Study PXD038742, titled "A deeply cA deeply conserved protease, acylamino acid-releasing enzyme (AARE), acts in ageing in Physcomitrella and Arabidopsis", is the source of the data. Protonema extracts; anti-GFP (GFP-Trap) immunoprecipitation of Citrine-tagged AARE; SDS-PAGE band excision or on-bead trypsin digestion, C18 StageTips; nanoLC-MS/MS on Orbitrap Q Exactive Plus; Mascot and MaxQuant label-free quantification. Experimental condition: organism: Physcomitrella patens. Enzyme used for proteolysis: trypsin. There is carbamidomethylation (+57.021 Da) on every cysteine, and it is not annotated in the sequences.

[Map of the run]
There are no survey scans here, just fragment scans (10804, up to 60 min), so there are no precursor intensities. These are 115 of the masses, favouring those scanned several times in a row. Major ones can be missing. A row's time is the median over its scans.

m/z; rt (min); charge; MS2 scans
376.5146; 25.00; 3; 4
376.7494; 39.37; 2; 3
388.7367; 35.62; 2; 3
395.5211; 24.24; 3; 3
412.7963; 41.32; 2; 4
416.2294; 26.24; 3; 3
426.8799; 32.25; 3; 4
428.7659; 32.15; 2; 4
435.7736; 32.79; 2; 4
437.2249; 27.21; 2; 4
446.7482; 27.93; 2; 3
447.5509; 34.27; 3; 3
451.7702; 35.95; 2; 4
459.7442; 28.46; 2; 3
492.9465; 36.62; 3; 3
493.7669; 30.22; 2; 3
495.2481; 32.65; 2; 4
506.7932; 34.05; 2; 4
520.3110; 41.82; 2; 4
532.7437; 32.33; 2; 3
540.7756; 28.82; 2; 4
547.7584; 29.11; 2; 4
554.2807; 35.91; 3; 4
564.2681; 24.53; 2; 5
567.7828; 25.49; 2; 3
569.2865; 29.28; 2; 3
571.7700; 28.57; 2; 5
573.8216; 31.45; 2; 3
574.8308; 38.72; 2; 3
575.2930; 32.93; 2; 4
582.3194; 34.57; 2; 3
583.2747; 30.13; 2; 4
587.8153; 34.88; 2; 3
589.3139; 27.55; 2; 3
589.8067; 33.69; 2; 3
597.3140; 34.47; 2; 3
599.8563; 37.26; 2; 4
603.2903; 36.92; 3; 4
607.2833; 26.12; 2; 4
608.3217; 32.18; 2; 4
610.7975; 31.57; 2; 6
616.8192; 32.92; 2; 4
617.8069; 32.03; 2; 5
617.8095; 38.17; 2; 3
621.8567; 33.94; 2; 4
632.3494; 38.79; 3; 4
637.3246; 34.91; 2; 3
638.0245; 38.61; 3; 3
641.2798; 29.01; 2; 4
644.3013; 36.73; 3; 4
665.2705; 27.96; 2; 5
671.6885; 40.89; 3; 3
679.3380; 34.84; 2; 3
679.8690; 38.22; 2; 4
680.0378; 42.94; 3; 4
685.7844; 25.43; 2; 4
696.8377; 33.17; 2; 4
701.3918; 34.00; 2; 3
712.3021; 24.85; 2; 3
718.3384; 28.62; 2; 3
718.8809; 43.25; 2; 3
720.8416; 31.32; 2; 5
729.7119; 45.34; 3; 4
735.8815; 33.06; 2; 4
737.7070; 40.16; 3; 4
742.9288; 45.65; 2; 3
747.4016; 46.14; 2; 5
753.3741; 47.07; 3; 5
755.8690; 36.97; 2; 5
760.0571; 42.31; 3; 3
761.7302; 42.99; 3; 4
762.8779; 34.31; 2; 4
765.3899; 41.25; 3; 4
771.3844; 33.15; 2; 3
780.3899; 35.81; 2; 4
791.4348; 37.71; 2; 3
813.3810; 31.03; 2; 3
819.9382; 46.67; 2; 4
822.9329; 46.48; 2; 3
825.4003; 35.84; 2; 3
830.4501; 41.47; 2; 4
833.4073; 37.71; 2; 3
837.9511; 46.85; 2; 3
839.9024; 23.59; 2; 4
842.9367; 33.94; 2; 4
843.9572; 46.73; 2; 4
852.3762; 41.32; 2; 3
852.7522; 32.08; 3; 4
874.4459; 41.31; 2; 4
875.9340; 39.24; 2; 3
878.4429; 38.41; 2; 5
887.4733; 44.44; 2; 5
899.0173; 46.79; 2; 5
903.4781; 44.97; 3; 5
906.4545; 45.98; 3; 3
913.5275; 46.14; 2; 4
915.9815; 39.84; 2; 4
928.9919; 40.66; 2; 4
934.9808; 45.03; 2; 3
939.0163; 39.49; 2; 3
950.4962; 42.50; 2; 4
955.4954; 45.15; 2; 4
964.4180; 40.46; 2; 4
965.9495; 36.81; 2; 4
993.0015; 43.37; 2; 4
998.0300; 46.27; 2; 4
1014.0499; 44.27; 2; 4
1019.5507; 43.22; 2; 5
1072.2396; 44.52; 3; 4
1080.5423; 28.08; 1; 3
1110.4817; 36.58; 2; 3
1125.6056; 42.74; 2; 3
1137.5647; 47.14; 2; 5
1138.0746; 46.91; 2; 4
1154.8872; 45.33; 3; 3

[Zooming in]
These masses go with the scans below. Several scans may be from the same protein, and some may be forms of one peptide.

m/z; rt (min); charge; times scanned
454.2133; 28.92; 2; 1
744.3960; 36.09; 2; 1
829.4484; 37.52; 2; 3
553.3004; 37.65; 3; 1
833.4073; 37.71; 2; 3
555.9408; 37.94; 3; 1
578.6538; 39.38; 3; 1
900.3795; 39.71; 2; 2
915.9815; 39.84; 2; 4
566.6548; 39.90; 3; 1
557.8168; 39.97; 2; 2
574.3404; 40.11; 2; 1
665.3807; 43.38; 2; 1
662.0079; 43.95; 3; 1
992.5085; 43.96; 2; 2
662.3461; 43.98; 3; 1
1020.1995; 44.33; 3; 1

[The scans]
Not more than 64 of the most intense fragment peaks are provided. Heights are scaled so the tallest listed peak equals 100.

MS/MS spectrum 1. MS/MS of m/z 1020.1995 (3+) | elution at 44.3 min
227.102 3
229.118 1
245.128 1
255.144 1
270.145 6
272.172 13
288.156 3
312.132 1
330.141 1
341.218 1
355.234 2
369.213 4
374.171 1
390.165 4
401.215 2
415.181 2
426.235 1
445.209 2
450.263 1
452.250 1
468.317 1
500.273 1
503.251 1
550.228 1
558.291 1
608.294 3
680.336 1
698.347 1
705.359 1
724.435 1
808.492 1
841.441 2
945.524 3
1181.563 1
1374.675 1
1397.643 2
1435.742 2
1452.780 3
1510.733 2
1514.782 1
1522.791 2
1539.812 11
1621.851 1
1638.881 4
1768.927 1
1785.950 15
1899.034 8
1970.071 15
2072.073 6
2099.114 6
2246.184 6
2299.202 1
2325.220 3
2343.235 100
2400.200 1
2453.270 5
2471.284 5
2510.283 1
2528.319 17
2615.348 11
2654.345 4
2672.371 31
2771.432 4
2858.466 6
Sequences that fit:
1. SLSVGSGQPFEAIFVSPTGSIRPLTEEPR (confidence 99%)
Interpreted peaks: 227.10: internal EP | 245.13: internal PF | 255.14: y2-NH3+ | 270.15: b3-H2O+ | 272.17: y2+ | 288.16: b3+ | 330.14: internal GSGQ | 369.21: b4-H2O+ | 374.17: internal PFE | 401.22: y3+ | 426.24: b5-H2O+ | 445.21: internal PFEA | 558.29: internal PFEAI | 698.35: b8-H2O+ | 705.36: internal PFEAIF | 841.44: y7+ | 1435.74: y13-NH3+ | 1452.78: y13+ | 1522.79: y14-NH3+ | 1539.81: y14+ | 1621.85: y15-NH3+ | 1638.88: y15+ | 1768.93: y16-NH3+ | 1785.95: y16+ | 1899.03: y17+ | 1970.07: y18+ | 2099.11: y19+ | 2246.18: y20+ | 2325.22: y21-H2O+ | 2343.24: y21+ | 2453.27: y22-H2O+ | 2471.28: y22+ | 2528.32: y23+ | 2615.35: y24+ | 2654.35: y25-H2O+ | 2672.37: y25+ | 2771.43: y26+ | 2858.47: y27+

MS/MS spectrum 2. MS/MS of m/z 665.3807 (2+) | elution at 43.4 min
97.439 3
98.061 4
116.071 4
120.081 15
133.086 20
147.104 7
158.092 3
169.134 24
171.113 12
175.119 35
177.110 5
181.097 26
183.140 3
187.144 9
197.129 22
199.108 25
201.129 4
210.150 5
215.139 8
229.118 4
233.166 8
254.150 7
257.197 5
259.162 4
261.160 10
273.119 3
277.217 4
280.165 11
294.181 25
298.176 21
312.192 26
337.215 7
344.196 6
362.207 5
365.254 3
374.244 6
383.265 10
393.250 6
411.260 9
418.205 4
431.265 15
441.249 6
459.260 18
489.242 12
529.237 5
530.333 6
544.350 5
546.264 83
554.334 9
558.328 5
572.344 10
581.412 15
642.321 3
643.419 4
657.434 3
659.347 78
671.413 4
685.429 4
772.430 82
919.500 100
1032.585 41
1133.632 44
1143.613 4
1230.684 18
Sequences that fit:
1. VPTLFLLGAQDR (confidence 99%)
Interpreted peaks: 120.08: imm(F) | 158.09: y1-NH3+ | 169.13: a2+ | 171.11: internal LG | 175.12: y1+ | 181.10: internal PT-H2O | 187.14: internal TL-CO | 197.13: b2+ | 199.11: internal PT | 215.14: internal TL | 233.17: internal LF-CO | 261.16: internal LF | 273.12: y2-NH3+ | 280.17: b3-H2O+ | 294.18: internal PTL-H2O | 298.18: b3+ | 312.19: internal PTL | 344.20: internal TLF-H2O | 362.21: internal TLF | 374.24: internal LFL | 383.27: a4+ | 393.25: b4-H2O+ | 411.26: b4+ | 418.21: y3+ | 431.27: internal FLLG | 459.26: internal PTLF | 489.24: y4+ | 529.24: y5-NH3+ | 530.33: a5+ | 546.26: y5+ | 558.33: b5+ | 572.34: internal PTLFL | 642.32: y6-NH3+ | 643.42: a6+ | 659.35: y6+ | 671.41: b6+ | 685.43: internal PTLFLL | 772.43: y7+ | 919.50: y8+ | 1032.59: y9+ | 1133.63: y10+ | 1230.68: y11+

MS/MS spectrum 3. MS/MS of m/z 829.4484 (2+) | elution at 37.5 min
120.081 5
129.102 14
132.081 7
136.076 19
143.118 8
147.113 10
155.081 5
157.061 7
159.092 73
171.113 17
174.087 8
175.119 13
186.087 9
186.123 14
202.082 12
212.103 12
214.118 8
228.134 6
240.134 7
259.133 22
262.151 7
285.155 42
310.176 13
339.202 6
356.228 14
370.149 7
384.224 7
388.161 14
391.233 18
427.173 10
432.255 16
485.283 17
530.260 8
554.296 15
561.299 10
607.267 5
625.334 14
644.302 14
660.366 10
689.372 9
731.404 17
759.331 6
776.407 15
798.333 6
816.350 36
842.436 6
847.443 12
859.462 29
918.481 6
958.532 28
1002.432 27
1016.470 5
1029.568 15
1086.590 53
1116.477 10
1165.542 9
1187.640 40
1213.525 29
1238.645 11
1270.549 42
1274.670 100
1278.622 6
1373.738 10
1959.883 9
Sequences that fit:
1. VANVSTGAVQAVEGISR (confidence 99%)
Interpreted peaks: 143.12: a2+ | 171.11: b2+ | 175.12: y1+ | 186.09: internal AN | 186.12: internal NV-CO | 214.12: internal NV | 228.13: internal VQ | 262.15: y2+ | 285.16: b3+ | 356.23: a4+ | 384.22: b4+ | 432.26: y4+ | 554.30: b6-H2O+ | 561.30: y5+ | 660.37: y6+ | 731.40: y7+ | 842.44: y8-NH3+ | 859.46: y8+ | 958.53: y9+ | 1029.57: y10+ | 1086.59: y11+ | 1187.64: y12+ | 1274.67: y13+ | 1373.74: y14+

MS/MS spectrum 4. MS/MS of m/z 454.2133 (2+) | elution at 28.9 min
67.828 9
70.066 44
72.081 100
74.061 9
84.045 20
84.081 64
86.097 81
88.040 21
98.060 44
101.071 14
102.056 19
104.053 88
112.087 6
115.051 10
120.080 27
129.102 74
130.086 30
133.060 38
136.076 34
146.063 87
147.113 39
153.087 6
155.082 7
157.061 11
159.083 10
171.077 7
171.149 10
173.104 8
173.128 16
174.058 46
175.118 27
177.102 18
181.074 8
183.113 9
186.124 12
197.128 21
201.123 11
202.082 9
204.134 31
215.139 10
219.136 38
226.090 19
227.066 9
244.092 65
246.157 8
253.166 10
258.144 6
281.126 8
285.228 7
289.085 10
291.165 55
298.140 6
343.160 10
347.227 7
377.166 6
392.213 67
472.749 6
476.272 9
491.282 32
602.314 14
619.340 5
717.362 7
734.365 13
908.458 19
Sequences that fit:
1. [+42.0106]-MDQVTSGK (confidence 99%)
Interpreted peaks: 72.08: imm(V) | 74.06: imm(T) | 84.05: imm(Q-NH3) | 84.08: imm(K-NH3) | 88.04: imm(D) | 101.07: imm(Q) | 104.05: imm(M) | 129.10: y1-H2O+ | 130.09: y1-NH3+ | 146.06: a1+ | 147.11: y1+ | 174.06: b1+ | 186.12: y2-H2O+ | 204.13: y2+ | 289.09: b2+ | 291.17: y3+ | 343.16: internal DQV | 392.21: y4+ | 491.28: y5+ | 602.31: y6-NH3+ | 619.34: y6+ | 734.37: y7+

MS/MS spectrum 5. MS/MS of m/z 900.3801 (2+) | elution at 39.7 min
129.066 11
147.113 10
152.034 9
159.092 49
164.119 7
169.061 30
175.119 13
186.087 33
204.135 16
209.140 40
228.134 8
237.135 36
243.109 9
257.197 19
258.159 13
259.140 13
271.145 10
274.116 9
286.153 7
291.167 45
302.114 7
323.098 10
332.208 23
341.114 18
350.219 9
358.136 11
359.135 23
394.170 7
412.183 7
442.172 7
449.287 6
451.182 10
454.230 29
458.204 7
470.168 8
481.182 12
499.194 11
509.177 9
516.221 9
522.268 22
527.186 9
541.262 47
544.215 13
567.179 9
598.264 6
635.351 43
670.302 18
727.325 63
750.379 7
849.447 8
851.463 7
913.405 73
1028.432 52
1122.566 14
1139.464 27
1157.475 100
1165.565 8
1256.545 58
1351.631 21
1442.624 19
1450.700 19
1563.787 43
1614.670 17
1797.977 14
Sequences that fit:
1. GQGDWVEDWGESYSGK (confidence 99%)
Interpreted peaks: 147.11: y1+ | 159.09: imm(W) | 169.06: b2-NH3+ | 186.09: b2+ | 204.14: y2+ | 243.11: b3+ | 258.16: internal WV-CO | 286.15: internal WV | 291.17: y3+ | 302.11: internal DW | 358.14: b4+ | 359.14: internal GDW | 454.23: y4+ | 458.20: internal GDWV | 516.22: a5+ | 527.19: b5-NH3+ | 541.26: y5+ | 544.22: b5+ | 670.30: y6+ | 727.33: y7+ | 913.41: y8+ | 1028.43: y9+ | 1139.46: y10-H2O+ | 1157.48: y10+ | 1256.55: y11+ | 1442.62: y12+ | 1614.67: y14+

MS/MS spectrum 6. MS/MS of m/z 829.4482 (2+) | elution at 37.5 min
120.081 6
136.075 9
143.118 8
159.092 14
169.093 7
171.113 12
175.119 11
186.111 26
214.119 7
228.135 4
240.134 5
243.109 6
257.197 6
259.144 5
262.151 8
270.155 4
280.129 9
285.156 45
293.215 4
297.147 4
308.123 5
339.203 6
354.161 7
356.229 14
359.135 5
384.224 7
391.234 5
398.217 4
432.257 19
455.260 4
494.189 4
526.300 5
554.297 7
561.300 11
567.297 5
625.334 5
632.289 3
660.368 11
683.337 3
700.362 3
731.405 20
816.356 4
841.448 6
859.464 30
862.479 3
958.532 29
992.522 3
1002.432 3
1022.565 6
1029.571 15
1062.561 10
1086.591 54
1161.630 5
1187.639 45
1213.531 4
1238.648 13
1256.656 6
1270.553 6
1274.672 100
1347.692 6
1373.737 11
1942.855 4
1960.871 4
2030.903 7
Same precursor as scan 3 and at about the same time. The peaks in common include that scan's y7+, y8+, y9+, y10+, y11+, y12+, y13+ and y14+.
Sequences that fit:
1. VANVSTGAVQAVEGISR (confidence 99%)
Interpreted peaks: 143.12: a2+ | 171.11: b2+ | 175.12: y1+ | 214.12: internal NV | 228.14: internal VQ | 262.15: y2+ | 285.16: b3+ | 356.23: a4+ | 384.22: b4+ | 432.26: y4+ | 554.30: b6-H2O+ | 561.30: y5+ | 660.37: y6+ | 683.34: b8-NH3+ | 700.36: b8+ | 731.41: y7+ | 841.45: y8-H2O+ | 859.46: y8+ | 958.53: y9+ | 1029.57: y10+ | 1086.59: y11+ | 1187.64: y12+ | 1256.66: y13-H2O+ | 1274.67: y13+ | 1373.74: y14+

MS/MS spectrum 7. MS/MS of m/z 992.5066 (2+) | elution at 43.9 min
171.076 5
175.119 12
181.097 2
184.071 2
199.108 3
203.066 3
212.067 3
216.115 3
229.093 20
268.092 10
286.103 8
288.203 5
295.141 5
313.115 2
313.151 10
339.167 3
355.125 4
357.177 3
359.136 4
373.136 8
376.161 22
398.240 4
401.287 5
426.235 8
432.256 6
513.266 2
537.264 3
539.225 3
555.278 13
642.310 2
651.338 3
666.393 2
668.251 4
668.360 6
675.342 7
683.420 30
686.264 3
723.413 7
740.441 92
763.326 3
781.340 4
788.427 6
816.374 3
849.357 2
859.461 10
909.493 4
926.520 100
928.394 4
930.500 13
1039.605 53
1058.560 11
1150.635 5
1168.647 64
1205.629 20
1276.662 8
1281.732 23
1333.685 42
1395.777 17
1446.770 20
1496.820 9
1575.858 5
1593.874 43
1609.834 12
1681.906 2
Sequences that fit:
1. DSTSPTNLEIWGPGQLLR (confidence 99%)
Interpreted peaks: 175.12: y1+ | 181.10: internal PT-H2O | 199.11: internal PT | 203.07: b2+ | 286.10: b3-H2O+ | 288.20: y2+ | 295.14: internal PTN-H2O | 313.15: internal PTN | 339.17: internal NLE-H2O | 357.18: internal NLE | 373.14: b4-H2O+ | 401.29: y3+ | 426.24: internal PTNL | 555.28: internal PTNLE | 666.39: y6-NH3+ | 668.36: internal PTNLEI | 683.42: y6+ | 686.26: b7-NH3+ | 723.41: y7-NH3+ | 740.44: y7+ | 816.37: b8+ | 909.49: y8-NH3+ | 926.52: y8+ | 928.39: b9-NH3+ | 1039.61: y9+ | 1150.64: y10-H2O+ | 1168.65: y10+ | 1281.73: y11+ | 1395.78: y12+ | 1496.82: y13+ | 1575.86: y14-H2O+ | 1593.87: y14+

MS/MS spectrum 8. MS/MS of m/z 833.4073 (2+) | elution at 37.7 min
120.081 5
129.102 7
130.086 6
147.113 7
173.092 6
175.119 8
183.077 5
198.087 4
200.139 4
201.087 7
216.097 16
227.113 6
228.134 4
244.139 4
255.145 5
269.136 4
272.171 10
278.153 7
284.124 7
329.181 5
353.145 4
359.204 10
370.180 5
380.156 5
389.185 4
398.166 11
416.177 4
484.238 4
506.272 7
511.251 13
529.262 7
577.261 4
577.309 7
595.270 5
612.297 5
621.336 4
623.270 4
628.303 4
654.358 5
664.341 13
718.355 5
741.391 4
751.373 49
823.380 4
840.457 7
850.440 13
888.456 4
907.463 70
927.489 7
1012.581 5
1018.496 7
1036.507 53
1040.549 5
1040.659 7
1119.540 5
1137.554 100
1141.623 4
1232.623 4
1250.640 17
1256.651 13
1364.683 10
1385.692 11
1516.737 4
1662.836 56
Sequences that fit:
1. EATNLTEGVSSAFSPR (confidence 99%)
Interpreted peaks: 120.08: imm(F) | 173.09: a2+ | 175.12: y1+ | 183.08: b2-H2O+ | 198.09: internal TN-H2O | 200.14: internal NL-CO | 201.09: b2+ | 216.10: internal TN | 228.13: internal NL | 255.15: y2-NH3+ | 272.17: y2+ | 284.12: b3-H2O+ | 329.18: internal TNL | 359.20: y3+ | 398.17: b4-H2O+ | 416.18: b4+ | 506.27: y4+ | 511.25: b5-H2O+ | 529.26: b5+ | 577.31: y5+ | 612.30: b6-H2O+ | 664.34: y6+ | 751.37: y7+ | 850.44: y8+ | 907.46: y9+ | 1018.50: y10-H2O+ | 1036.51: y10+ | 1119.54: y11-H2O+ | 1137.55: y11+ | 1232.62: y12-H2O+ | 1250.64: y12+ | 1364.68: y13+

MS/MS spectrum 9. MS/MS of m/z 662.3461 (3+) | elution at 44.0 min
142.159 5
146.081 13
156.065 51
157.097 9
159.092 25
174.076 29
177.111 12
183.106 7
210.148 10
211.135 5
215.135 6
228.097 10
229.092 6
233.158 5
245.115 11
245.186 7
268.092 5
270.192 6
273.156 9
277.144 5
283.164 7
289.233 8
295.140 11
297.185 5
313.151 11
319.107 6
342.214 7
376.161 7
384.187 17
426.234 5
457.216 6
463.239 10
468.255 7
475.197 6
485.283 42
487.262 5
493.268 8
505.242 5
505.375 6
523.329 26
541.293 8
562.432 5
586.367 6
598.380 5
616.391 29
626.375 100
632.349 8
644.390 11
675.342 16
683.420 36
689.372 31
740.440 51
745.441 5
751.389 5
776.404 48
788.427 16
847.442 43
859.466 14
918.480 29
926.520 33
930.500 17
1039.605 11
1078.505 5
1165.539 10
Sequences that fit:
1. DSTSPTNLEIWGPGQLLR at M+1 (confidence 90%)
Interpreted peaks: 159.09: imm(W) | 270.19: y2-H2O+ | 295.14: internal PTN-H2O | 313.15: internal PTN | 342.21: y6++ | 426.23: internal PTNL | 586.37: y5+ | 683.42: y6+ | 740.44: y7+ | 926.52: y8+ | 1039.61: y9+

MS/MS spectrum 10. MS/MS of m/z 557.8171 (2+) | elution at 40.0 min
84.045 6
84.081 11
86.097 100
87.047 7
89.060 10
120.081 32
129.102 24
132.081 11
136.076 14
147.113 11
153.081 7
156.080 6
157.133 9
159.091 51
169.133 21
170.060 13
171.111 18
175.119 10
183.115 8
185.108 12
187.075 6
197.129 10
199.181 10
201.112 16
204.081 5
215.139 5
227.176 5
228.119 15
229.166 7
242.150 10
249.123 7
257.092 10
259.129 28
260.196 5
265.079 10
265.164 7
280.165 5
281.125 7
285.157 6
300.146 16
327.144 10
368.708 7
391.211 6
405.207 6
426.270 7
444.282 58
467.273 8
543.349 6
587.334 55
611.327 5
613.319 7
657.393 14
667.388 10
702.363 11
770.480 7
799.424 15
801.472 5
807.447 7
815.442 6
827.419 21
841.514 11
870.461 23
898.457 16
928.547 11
Sequences that fit:
1. WSAINVPSLK (confidence 99%)
Interpreted peaks: 84.08: imm(K-NH3) | 86.10: imm(L/I) | 129.10: y1-H2O+ | 147.11: y1+ | 159.09: imm(W) | 260.20: y2+ | 327.14: b3-H2O+ | 426.27: y4-H2O+ | 444.28: y4+ | 543.35: y5+ | 657.39: y6+ | 770.48: y7+ | 841.51: y8+ | 928.55: y9+

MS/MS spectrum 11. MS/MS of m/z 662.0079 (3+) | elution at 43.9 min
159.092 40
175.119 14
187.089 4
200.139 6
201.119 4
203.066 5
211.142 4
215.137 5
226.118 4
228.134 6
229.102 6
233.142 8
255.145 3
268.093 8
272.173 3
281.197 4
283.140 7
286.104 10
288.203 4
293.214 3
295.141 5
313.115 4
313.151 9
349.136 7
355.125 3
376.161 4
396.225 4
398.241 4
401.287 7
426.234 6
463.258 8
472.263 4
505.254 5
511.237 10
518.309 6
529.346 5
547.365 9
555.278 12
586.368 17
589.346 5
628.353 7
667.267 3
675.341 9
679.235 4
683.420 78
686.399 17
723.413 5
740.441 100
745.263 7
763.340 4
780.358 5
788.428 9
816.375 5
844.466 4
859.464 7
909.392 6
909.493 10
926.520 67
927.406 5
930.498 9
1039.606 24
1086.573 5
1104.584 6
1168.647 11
The same neutral mass as scan 7, in a different charge state and at about the same time. The peaks in common include scan 7's y1+, y2+, y3+, y6+, y7+, y8+, y9+ and y10+.
Sequences that fit:
1. DSTSPTNLEIWGPGQLLR (confidence 99%)
Interpreted peaks: 159.09: imm(W) | 175.12: y1+ | 200.14: internal NL-CO | 203.07: b2+ | 228.13: internal NL | 283.14: internal PGQ | 286.10: b3-H2O+ | 288.20: y2+ | 295.14: internal PTN-H2O | 313.15: internal PTN | 396.23: internal PGQL | 401.29: y3+ | 426.23: internal PTNL | 529.35: y4+ | 555.28: internal PTNLE | 586.37: y5+ | 683.42: y6+ | 723.41: y7-NH3+ | 740.44: y7+ | 788.43: y14-H2O++ | 816.38: b8+ | 909.49: y8-NH3+ | 926.52: y8+ | 927.41: b9-H2O+ | 1039.61: y9+ | 1168.65: y10+

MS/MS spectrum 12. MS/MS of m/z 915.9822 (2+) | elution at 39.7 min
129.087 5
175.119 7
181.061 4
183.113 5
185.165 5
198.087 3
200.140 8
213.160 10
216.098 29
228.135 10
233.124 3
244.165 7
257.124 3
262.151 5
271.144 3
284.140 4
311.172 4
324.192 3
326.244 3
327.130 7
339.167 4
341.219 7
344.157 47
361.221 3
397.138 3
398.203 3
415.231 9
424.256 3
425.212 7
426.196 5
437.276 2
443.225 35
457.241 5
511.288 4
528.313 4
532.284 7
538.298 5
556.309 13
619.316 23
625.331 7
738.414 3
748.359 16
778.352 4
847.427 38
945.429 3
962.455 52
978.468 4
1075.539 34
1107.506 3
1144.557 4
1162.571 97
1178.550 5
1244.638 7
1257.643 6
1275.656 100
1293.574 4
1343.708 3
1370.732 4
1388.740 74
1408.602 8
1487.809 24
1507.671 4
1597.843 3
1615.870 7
Sequences that fit:
1. SQQVILSIDVESGNVSR (confidence 99%)
Interpreted peaks: 175.12: y1+ | 198.09: b2-H2O+ | 200.14: internal QV-CO | 216.10: b2+ | 228.14: internal QV | 257.12: internal QQ | 262.15: y2+ | 327.13: b3-NH3+ | 341.22: internal QVI | 344.16: b3+ | 361.22: y3+ | 415.23: a4+ | 425.21: b4-H2O+ | 426.20: b4-NH3+ | 443.23: b4+ | 528.31: a5+ | 532.28: y5+ | 538.30: b5-H2O+ | 556.31: b5+ | 619.32: y6+ | 738.41: b7-H2O+ | 748.36: y7+ | 847.43: y8+ | 945.43: y9-NH3+ | 962.46: y9+ | 1075.54: y10+ | 1144.56: y11-H2O+ | 1162.57: y11+ | 1257.64: y12-H2O+ | 1275.66: y12+ | 1370.73: y13-H2O+ | 1388.74: y13+ | 1487.81: y14+ | 1597.84: y15-H2O+ | 1615.87: y15+
Apparently also in the isolation window: VLIVDDAETVNESLCR [z=2] - 213.16: b2+ | 326.24: b3+ | 778.35: y6+ | 978.47: y8+ | 1107.51: y9+ | 1178.55: y10+ | 1293.57: y11+ | 1408.60: y12+ | 1507.67: y13+

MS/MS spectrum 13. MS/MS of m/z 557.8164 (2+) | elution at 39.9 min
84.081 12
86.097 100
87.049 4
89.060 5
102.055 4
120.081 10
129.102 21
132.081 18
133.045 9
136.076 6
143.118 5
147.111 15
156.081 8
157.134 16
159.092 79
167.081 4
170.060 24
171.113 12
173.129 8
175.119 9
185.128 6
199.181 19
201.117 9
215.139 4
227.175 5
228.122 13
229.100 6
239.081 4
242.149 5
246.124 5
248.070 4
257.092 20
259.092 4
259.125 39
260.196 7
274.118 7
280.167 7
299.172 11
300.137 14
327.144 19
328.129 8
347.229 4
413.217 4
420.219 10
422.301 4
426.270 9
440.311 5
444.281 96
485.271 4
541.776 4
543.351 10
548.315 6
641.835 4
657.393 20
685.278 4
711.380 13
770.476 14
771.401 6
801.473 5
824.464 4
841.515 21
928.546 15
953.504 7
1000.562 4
Same precursor as scan 10 and at about the same time. Recurring here: that scan's y1+, y2+, y4+, y5+, y6+, y7+, y8+ and y9+.
Sequences that fit:
1. WSAINVPSLK (confidence 99%)
Interpreted peaks: 84.08: imm(K-NH3) | 86.10: imm(L/I) | 129.10: y1-H2O+ | 147.11: y1+ | 157.13: internal AI-CO | 159.09: imm(W) | 185.13: internal AI | 246.12: a2+ | 260.20: y2+ | 274.12: b2+ | 299.17: internal AIN | 327.14: b3-H2O+ | 347.23: y3+ | 426.27: y4-H2O+ | 444.28: y4+ | 543.35: y5+ | 657.39: y6+ | 770.48: y7+ | 841.52: y8+ | 928.55: y9+

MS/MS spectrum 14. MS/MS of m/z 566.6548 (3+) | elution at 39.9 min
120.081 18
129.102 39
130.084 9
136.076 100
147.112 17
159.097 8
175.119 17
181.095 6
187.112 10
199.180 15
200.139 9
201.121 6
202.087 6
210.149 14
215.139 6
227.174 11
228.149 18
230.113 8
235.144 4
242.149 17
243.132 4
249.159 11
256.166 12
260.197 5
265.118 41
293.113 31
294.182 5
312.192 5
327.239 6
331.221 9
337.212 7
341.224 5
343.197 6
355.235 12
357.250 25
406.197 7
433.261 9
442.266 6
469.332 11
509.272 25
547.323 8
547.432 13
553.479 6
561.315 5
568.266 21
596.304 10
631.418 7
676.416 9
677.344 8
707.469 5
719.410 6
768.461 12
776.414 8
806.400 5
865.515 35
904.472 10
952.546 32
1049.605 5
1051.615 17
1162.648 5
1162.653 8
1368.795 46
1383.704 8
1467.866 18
Sequences that fit:
1. YELLQVSPPKADPLK (confidence 99%)
Interpreted peaks: 129.10: y1-H2O+ | 130.08: y1-NH3+ | 136.08: imm(Y) | 147.11: y1+ | 199.18: internal LL-CO | 200.14: internal KA | 215.14: internal EL-CO | 227.17: internal LL | 242.15: internal LQ | 243.13: internal EL | 260.20: y2+ | 265.12: a2+ | 293.11: b2+ | 355.24: internal LLQ | 357.25: y3+ | 406.20: b3+ | 433.26: y8++ | 509.27: internal PPKAD | 768.46: y7+ | 865.52: y8+ | 952.55: y9+ | 1051.62: y10+ | 1162.65: y11-NH3+

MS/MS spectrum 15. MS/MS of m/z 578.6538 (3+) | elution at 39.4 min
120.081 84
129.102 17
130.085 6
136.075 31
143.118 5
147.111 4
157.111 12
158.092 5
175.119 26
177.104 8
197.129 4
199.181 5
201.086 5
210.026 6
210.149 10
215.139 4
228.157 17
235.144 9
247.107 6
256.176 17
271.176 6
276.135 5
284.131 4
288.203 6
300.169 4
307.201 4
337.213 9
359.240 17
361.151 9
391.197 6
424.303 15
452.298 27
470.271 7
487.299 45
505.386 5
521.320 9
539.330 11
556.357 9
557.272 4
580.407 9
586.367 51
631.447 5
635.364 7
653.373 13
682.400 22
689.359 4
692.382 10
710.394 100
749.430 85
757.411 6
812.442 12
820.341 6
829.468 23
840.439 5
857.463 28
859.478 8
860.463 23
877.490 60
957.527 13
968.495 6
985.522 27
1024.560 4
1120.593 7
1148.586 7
Sequences that fit:
1. RVPVSNGFQYVQALR (confidence 99%)
Interpreted peaks: 120.08: b2-NH3++ | 136.08: imm(Y) | 158.09: y1-NH3+ | 175.12: y1+ | 197.13: internal VP | 256.18: b2+ | 271.18: y2-NH3+ | 276.14: internal FQ | 288.20: y2+ | 359.24: y3+ | 391.20: internal QYV | 424.30: a4+ | 452.30: b4+ | 470.27: y4-NH3+ | 487.30: y4+ | 521.32: b5-H2O+ | 539.33: b5+ | 586.37: y5+ | 635.36: b6-H2O+ | 653.37: b6+ | 682.40: a7+ | 692.38: b7-H2O+ | 710.39: b7+ | 749.43: y6+ | 829.47: a8+ | 840.44: b8-NH3+ | 857.46: b8+ | 860.46: y7-NH3+ | 877.49: y7+ | 957.53: a9+ | 968.50: b9-NH3+ | 985.52: b9+ | 1024.56: y8+ | 1120.59: a10+ | 1148.59: b10+

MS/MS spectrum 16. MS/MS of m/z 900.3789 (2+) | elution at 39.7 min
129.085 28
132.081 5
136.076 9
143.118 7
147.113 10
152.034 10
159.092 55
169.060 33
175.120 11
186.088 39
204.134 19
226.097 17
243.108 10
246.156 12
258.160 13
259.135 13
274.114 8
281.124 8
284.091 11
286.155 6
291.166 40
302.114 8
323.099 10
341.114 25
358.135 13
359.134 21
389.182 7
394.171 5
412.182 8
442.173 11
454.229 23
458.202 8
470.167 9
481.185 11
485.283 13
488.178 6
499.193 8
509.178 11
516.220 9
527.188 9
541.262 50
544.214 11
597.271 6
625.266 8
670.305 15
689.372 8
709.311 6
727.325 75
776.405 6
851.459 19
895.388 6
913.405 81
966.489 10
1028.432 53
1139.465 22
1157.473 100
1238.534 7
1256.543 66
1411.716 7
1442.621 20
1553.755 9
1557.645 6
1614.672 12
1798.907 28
The same precursor as scan 5 and at about the same time. The peaks in common include that scan's y6+, y7+, y8+, y9+, y10+, y11+, y12+ and y14+.
Sequences that fit:
1. GQGDWVEDWGESYSGK (confidence 99%)
Interpreted peaks: 136.08: imm(Y) | 147.11: y1+ | 159.09: imm(W) | 169.06: b2-NH3+ | 186.09: b2+ | 204.13: y2+ | 243.11: b3+ | 258.16: internal WV-CO | 286.16: internal WV | 291.17: y3+ | 302.11: internal DW | 358.14: b4+ | 359.13: internal GDW | 454.23: y4+ | 458.20: internal GDWV | 488.18: internal EDWG | 516.22: a5+ | 527.19: b5-NH3+ | 541.26: y5+ | 544.21: b5+ | 625.27: b6-H2O+ | 670.31: y6+ | 709.31: y7-H2O+ | 727.33: y7+ | 895.39: y8-H2O+ | 913.41: y8+ | 1028.43: y9+ | 1139.47: y10-H2O+ | 1157.47: y10+ | 1238.53: y11-H2O+ | 1256.54: y11+ | 1442.62: y12+ | 1557.65: y13+ | 1614.67: y14+

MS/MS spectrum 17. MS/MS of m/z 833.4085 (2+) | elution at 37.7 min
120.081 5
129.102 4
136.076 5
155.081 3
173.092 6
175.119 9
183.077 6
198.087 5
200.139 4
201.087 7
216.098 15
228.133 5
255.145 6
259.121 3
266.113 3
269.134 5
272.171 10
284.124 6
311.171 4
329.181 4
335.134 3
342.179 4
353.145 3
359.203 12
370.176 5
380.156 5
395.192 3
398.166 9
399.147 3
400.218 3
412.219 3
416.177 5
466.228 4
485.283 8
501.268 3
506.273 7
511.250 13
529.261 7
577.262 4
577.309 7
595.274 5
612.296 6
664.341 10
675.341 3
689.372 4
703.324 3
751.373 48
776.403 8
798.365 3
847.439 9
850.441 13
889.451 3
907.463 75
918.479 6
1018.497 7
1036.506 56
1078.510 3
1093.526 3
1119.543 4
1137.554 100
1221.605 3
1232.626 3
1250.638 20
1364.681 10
The same precursor as scan 8 and at about the same time. Shared peaks include scan 8's y6+, y7+, y8+, y9+, y10+, y11+, y12+ and y13+.
Sequences that fit:
1. EATNLTEGVSSAFSPR (confidence 99%)
Interpreted peaks: 120.08: imm(F) | 173.09: a2+ | 175.12: y1+ | 183.08: b2-H2O+ | 198.09: internal TN-H2O | 200.14: internal NL-CO | 201.09: b2+ | 216.10: internal TN | 228.13: internal NL | 255.15: y2-NH3+ | 272.17: y2+ | 284.12: b3-H2O+ | 311.17: internal TNL-H2O | 329.18: internal TNL | 342.18: y3-NH3+ | 359.20: y3+ | 398.17: b4-H2O+ | 399.15: b4-NH3+ | 400.22: internal ATNL | 416.18: b4+ | 501.27: a5+ | 506.27: y4+ | 511.25: b5-H2O+ | 529.26: b5+ | 577.31: y5+ | 612.30: b6-H2O+ | 664.34: y6+ | 751.37: y7+ | 798.37: b8-H2O+ | 850.44: y8+ | 889.45: y9-H2O+ | 907.46: y9+ | 1018.50: y10-H2O+ | 1036.51: y10+ | 1119.54: y11-H2O+ | 1137.55: y11+ | 1232.63: y12-H2O+ | 1250.64: y12+ | 1364.68: y13+

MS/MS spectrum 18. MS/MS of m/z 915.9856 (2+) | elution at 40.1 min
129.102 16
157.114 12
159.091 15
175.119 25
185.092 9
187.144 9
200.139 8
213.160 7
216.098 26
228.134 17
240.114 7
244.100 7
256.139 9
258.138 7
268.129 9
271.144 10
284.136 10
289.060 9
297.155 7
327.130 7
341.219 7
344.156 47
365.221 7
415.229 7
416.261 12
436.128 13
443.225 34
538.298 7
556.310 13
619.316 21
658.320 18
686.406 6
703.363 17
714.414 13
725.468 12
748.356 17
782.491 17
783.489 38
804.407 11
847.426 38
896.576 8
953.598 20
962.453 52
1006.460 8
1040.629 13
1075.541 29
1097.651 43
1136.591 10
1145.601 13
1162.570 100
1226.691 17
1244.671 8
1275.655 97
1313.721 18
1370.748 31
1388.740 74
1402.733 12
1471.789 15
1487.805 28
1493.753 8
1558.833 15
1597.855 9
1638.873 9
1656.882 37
Same precursor as scan 12 and at about the same time. Shared peaks include that scan's y7+, y8+, y9+, y10+, y11+, y12+, y13+ and y14+.
Sequences that fit:
1. SQQVILSIDVESGNVSR (confidence 99%)
Interpreted peaks: 175.12: y1+ | 200.14: internal QV-CO | 213.16: internal VI | 216.10: b2+ | 228.13: internal QV | 327.13: b3-NH3+ | 341.22: internal QVI | 344.16: b3+ | 415.23: a4+ | 443.23: b4+ | 538.30: b5-H2O+ | 556.31: b5+ | 619.32: y6+ | 748.36: y7+ | 847.43: y8+ | 962.45: y9+ | 1075.54: y10+ | 1162.57: y11+ | 1275.66: y12+ | 1388.74: y13+ | 1487.81: y14+ | 1597.86: y15-H2O+
Apparently also in the isolation window: VDQGWVEVITPTETQK [z=2] - 703.36: y6+ | 804.41: y7+ | 1145.60: y10+ | 1244.67: y11+

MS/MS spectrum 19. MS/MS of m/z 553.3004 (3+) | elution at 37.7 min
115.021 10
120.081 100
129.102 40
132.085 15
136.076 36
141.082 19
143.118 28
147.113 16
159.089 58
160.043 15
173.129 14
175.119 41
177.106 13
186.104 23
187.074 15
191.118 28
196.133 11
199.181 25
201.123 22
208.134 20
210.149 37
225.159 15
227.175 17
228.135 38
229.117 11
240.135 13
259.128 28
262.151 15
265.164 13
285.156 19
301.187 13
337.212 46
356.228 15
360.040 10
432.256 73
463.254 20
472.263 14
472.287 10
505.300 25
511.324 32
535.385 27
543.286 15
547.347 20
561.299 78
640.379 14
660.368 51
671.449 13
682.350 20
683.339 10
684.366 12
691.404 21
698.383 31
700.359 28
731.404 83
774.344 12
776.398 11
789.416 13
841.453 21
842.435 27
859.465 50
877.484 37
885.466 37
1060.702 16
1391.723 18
The same neutral mass as scan 6, in a different charge state and at about the same time. Shared peaks include that scan's b8+, y1+, y2+, y4+, y5+, y6+, y7+ and y8+.
Sequences that fit:
1. VANVSTGAVQAVEGISR (confidence 99%)
Interpreted peaks: 143.12: a2+ | 175.12: y1+ | 228.14: internal GAV | 262.15: y2+ | 285.16: b3+ | 432.26: y4+ | 543.29: y5-H2O+ | 561.30: y5+ | 660.37: y6+ | 682.35: b8-H2O+ | 683.34: b8-NH3+ | 700.36: b8+ | 731.40: y7+ | 841.45: y8-H2O+ | 842.44: y8-NH3+ | 859.47: y8+

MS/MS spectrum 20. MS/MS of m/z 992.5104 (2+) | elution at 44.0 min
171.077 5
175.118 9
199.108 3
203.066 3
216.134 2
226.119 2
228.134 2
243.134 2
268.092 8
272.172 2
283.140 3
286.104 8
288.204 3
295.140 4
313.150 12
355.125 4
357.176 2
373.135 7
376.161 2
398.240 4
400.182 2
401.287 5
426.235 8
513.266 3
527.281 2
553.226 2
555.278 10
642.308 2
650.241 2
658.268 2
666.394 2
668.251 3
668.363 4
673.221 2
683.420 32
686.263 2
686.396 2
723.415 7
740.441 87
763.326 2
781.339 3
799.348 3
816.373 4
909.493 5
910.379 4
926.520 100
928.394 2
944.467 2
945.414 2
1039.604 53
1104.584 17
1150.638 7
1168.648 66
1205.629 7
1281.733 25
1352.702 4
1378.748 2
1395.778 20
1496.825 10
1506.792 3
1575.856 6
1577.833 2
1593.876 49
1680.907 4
The same neutral mass as scan 11, in a different charge state and at about the same time. Shared peaks include scan 11's y1+, y2+, y3+, y6+, y7+, y8+, y9+ and y10+.
Sequences that fit:
1. DSTSPTNLEIWGPGQLLR (confidence 99%)
Interpreted peaks: 175.12: y1+ | 199.11: internal PT | 203.07: b2+ | 228.13: internal NL | 243.13: internal LE | 283.14: internal PGQ | 286.10: b3-H2O+ | 288.20: y2+ | 295.14: internal PTN-H2O | 313.15: internal PTN | 357.18: internal NLE | 373.14: b4-H2O+ | 400.18: internal SPTN | 401.29: y3+ | 426.24: internal PTNL | 555.28: internal PTNLE | 666.39: y6-NH3+ | 668.36: internal PTNLEI | 683.42: y6+ | 686.26: b7-NH3+ | 723.42: y7-NH3+ | 740.44: y7+ | 799.35: b8-NH3+ | 816.37: b8+ | 909.49: y8-NH3+ | 926.52: y8+ | 928.39: b9-NH3+ | 945.41: b9+ | 1039.60: y9+ | 1150.64: y10-H2O+ | 1168.65: y10+ | 1281.73: y11+ | 1378.75: y12-NH3+ | 1395.78: y12+ | 1496.83: y13+ | 1575.86: y14-H2O+ | 1593.88: y14+ | 1680.91: y15+
Apparently also in the isolation window: FSLGPQFTPYGTPAFVPR [z=2] - 272.17: y2+ | 686.40: y6+ | 1104.58: y10+ | 1205.63: y11+ | 1352.70: y12+

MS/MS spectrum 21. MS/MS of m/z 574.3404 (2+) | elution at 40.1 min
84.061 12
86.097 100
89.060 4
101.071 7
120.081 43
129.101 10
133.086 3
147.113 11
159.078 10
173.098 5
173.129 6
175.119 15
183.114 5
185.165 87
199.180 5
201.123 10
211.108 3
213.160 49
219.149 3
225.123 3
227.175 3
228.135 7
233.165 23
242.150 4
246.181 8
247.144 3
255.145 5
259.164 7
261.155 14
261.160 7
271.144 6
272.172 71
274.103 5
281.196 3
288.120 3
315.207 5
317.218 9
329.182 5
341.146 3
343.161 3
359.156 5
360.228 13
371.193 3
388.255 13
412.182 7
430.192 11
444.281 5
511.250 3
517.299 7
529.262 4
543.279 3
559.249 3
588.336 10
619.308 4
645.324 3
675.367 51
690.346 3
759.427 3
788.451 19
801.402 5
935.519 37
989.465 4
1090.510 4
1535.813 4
Sequences that fit:
1. LVFLSAEAAVK (confidence 99%)
Interpreted peaks: 86.10: imm(L/I) | 120.08: imm(F) | 129.10: y1-H2O+ | 147.11: y1+ | 159.08: internal SA | 173.13: internal LS-CO | 183.11: internal LS-H2O | 185.17: a2+ | 201.12: internal LS | 213.16: b2+ | 219.15: internal VF-CO | 233.17: internal FL-CO | 242.15: internal AAV | 246.18: y2+ | 247.14: internal VF | 261.16: internal FL | 288.12: internal SAE | 317.22: y3+ | 329.18: y7-H2O++ | 343.16: internal AEAA | 359.16: internal SAEA | 360.23: b3+ | 371.19: internal EAAV | 388.26: y4+ | 517.30: y5+ | 588.34: y6+ | 675.37: y7+ | 788.45: y8+ | 935.52: y9+

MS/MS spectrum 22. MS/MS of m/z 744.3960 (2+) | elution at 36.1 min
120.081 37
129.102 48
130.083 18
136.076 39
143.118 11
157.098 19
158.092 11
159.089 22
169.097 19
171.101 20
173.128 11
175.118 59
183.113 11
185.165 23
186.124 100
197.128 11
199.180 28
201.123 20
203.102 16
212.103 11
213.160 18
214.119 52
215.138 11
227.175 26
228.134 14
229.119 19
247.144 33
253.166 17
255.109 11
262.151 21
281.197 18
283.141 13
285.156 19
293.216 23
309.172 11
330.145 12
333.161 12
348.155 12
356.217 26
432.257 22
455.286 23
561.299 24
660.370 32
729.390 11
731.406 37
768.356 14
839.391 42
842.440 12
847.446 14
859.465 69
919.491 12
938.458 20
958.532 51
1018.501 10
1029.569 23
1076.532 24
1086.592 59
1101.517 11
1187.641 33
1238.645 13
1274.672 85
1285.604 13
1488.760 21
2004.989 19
Compared with scan 19, this peptide measures about 170.10 Da lighter. Shared peaks include scan 19's y1+, y2+, y4+, y5+, y6+, y7+ and y8+.
Sequences that fit:
1. NVSTGAVQAVEGISR (confidence 99%)
Interpreted peaks: 158.09: y1-NH3+ | 173.13: internal IS-CO | 175.12: y1+ | 183.11: internal IS-H2O | 186.12: a2+ | 201.12: internal IS | 214.12: b2+ | 228.13: internal VQ | 229.12: internal VE | 262.15: y2+ | 283.14: b3-H2O+ | 432.26: y4+ | 561.30: y5+ | 660.37: y6+ | 731.41: y7+ | 842.44: y8-NH3+ | 859.47: y8+ | 958.53: y9+ | 1029.57: y10+ | 1086.59: y11+ | 1187.64: y12+ | 1274.67: y13+

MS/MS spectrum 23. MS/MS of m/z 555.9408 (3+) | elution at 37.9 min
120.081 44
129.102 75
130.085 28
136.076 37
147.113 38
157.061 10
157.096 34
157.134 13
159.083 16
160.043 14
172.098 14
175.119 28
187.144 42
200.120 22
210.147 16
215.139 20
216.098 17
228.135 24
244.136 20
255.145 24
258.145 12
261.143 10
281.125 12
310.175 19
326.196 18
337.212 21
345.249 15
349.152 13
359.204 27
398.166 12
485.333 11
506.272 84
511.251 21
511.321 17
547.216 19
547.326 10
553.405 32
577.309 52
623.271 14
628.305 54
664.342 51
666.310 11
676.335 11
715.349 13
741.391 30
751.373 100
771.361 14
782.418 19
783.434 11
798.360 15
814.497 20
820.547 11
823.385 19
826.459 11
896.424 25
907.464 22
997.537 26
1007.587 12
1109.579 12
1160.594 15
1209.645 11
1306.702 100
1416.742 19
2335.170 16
Same neutral mass as scan 8, in a different charge state and at about the same time. The peaks in common include scan 8's y1+, y3+, y4+, y5+, y6+, y7+ and y9+.
Sequences that fit:
1. EATNLTEGVSSAFSPR (confidence 90%)
Interpreted peaks: 120.08: imm(F) | 175.12: y1+ | 255.15: y2-NH3+ | 359.20: y3+ | 398.17: b4-H2O+ | 506.27: y4+ | 511.25: b5-H2O+ | 577.31: y5+ | 664.34: y6+ | 751.37: y7+ | 798.36: b8-H2O+ | 907.46: y9+
Apparently also in the isolation window: SRPSAEIVSITDEMK [z=3] - 147.11: y1+ | 623.27: y5+ | 628.31: b6+ | 741.39: b7+ | 823.39: y7+

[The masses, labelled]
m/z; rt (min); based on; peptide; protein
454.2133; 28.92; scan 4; [+42.0106]-MDQVTSGK; Acylamino-acid-releasing enzyme (A0A7I3Z8L5)
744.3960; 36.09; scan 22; NVSTGAVQAVEGISR; Acylamino-acid-releasing enzyme (A0A7I3Z8L5)
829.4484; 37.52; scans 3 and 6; VANVSTGAVQAVEGISR; Acylamino-acid-releasing enzyme (A0A7I3Z8L5)
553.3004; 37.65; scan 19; VANVSTGAVQAVEGISR; Acylamino-acid-releasing enzyme (A0A7I3Z8L5)
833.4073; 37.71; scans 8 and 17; EATNLTEGVSSAFSPR; Acylamino-acid-releasing enzyme (A0A7I3Z8L5)
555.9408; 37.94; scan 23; EATNLTEGVSSAFSPR; Acylamino-acid-releasing enzyme (A0A7I3Z8L5)
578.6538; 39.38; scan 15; RVPVSNGFQYVQALR; Acylamino-acid-releasing enzyme (A0A7I3Z8L5)
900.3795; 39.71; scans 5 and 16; GQGDWVEDWGESYSGK; Acylamino-acid-releasing enzyme (A0A7I3Z8L5)
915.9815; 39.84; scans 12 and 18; SQQVILSIDVESGNVSR; Acylamino-acid-releasing enzyme (A0A7I3Z8L5)
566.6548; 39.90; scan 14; YELLQVSPPKADPLK; Acylamino-acid-releasing enzyme (A0A7I3Z8L5)
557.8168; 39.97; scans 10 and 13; WSAINVPSLK; Acylamino-acid-releasing enzyme (A0A7I3Z8L5)
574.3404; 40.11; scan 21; LVFLSAEAAVK; Acylamino-acid-releasing enzyme (A0A7I3Z8L5)
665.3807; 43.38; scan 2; VPTLFLLGAQDR; Acylamino-acid-releasing enzyme (A0A7I3Z8L5)
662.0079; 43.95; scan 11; DSTSPTNLEIWGPGQLLR; Acylamino-acid-releasing enzyme (A0A7I3Z8L5)
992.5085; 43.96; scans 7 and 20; DSTSPTNLEIWGPGQLLR; Acylamino-acid-releasing enzyme (A0A7I3Z8L5)
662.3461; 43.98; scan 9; DSTSPTNLEIWGPGQLLR at M+1; Acylamino-acid-releasing enzyme (A0A7I3Z8L5)
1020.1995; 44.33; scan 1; SLSVGSGQPFEAIFVSPTGSIRPLTEEPR; Acylamino-acid-releasing enzyme (A0A7I3Z8L5)

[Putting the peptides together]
- Scans 1, 2, 3, 4, 5, 6, 7, 8, 9, 10, 11, 12, 13, 14, 15, 16, 17, 18, 19, 20, 21, 22 and 23: 13 peptides of Acylamino-acid-releasing enzyme (LOC112278092, A0A7I3Z8L5, Physcomitrium patens). These scans cover residues 73-80, 193-210, 276-291, 298-314, 384-399, 407-417, 488-504, 557-566, 580-623 and 796-822 of its 862 residues.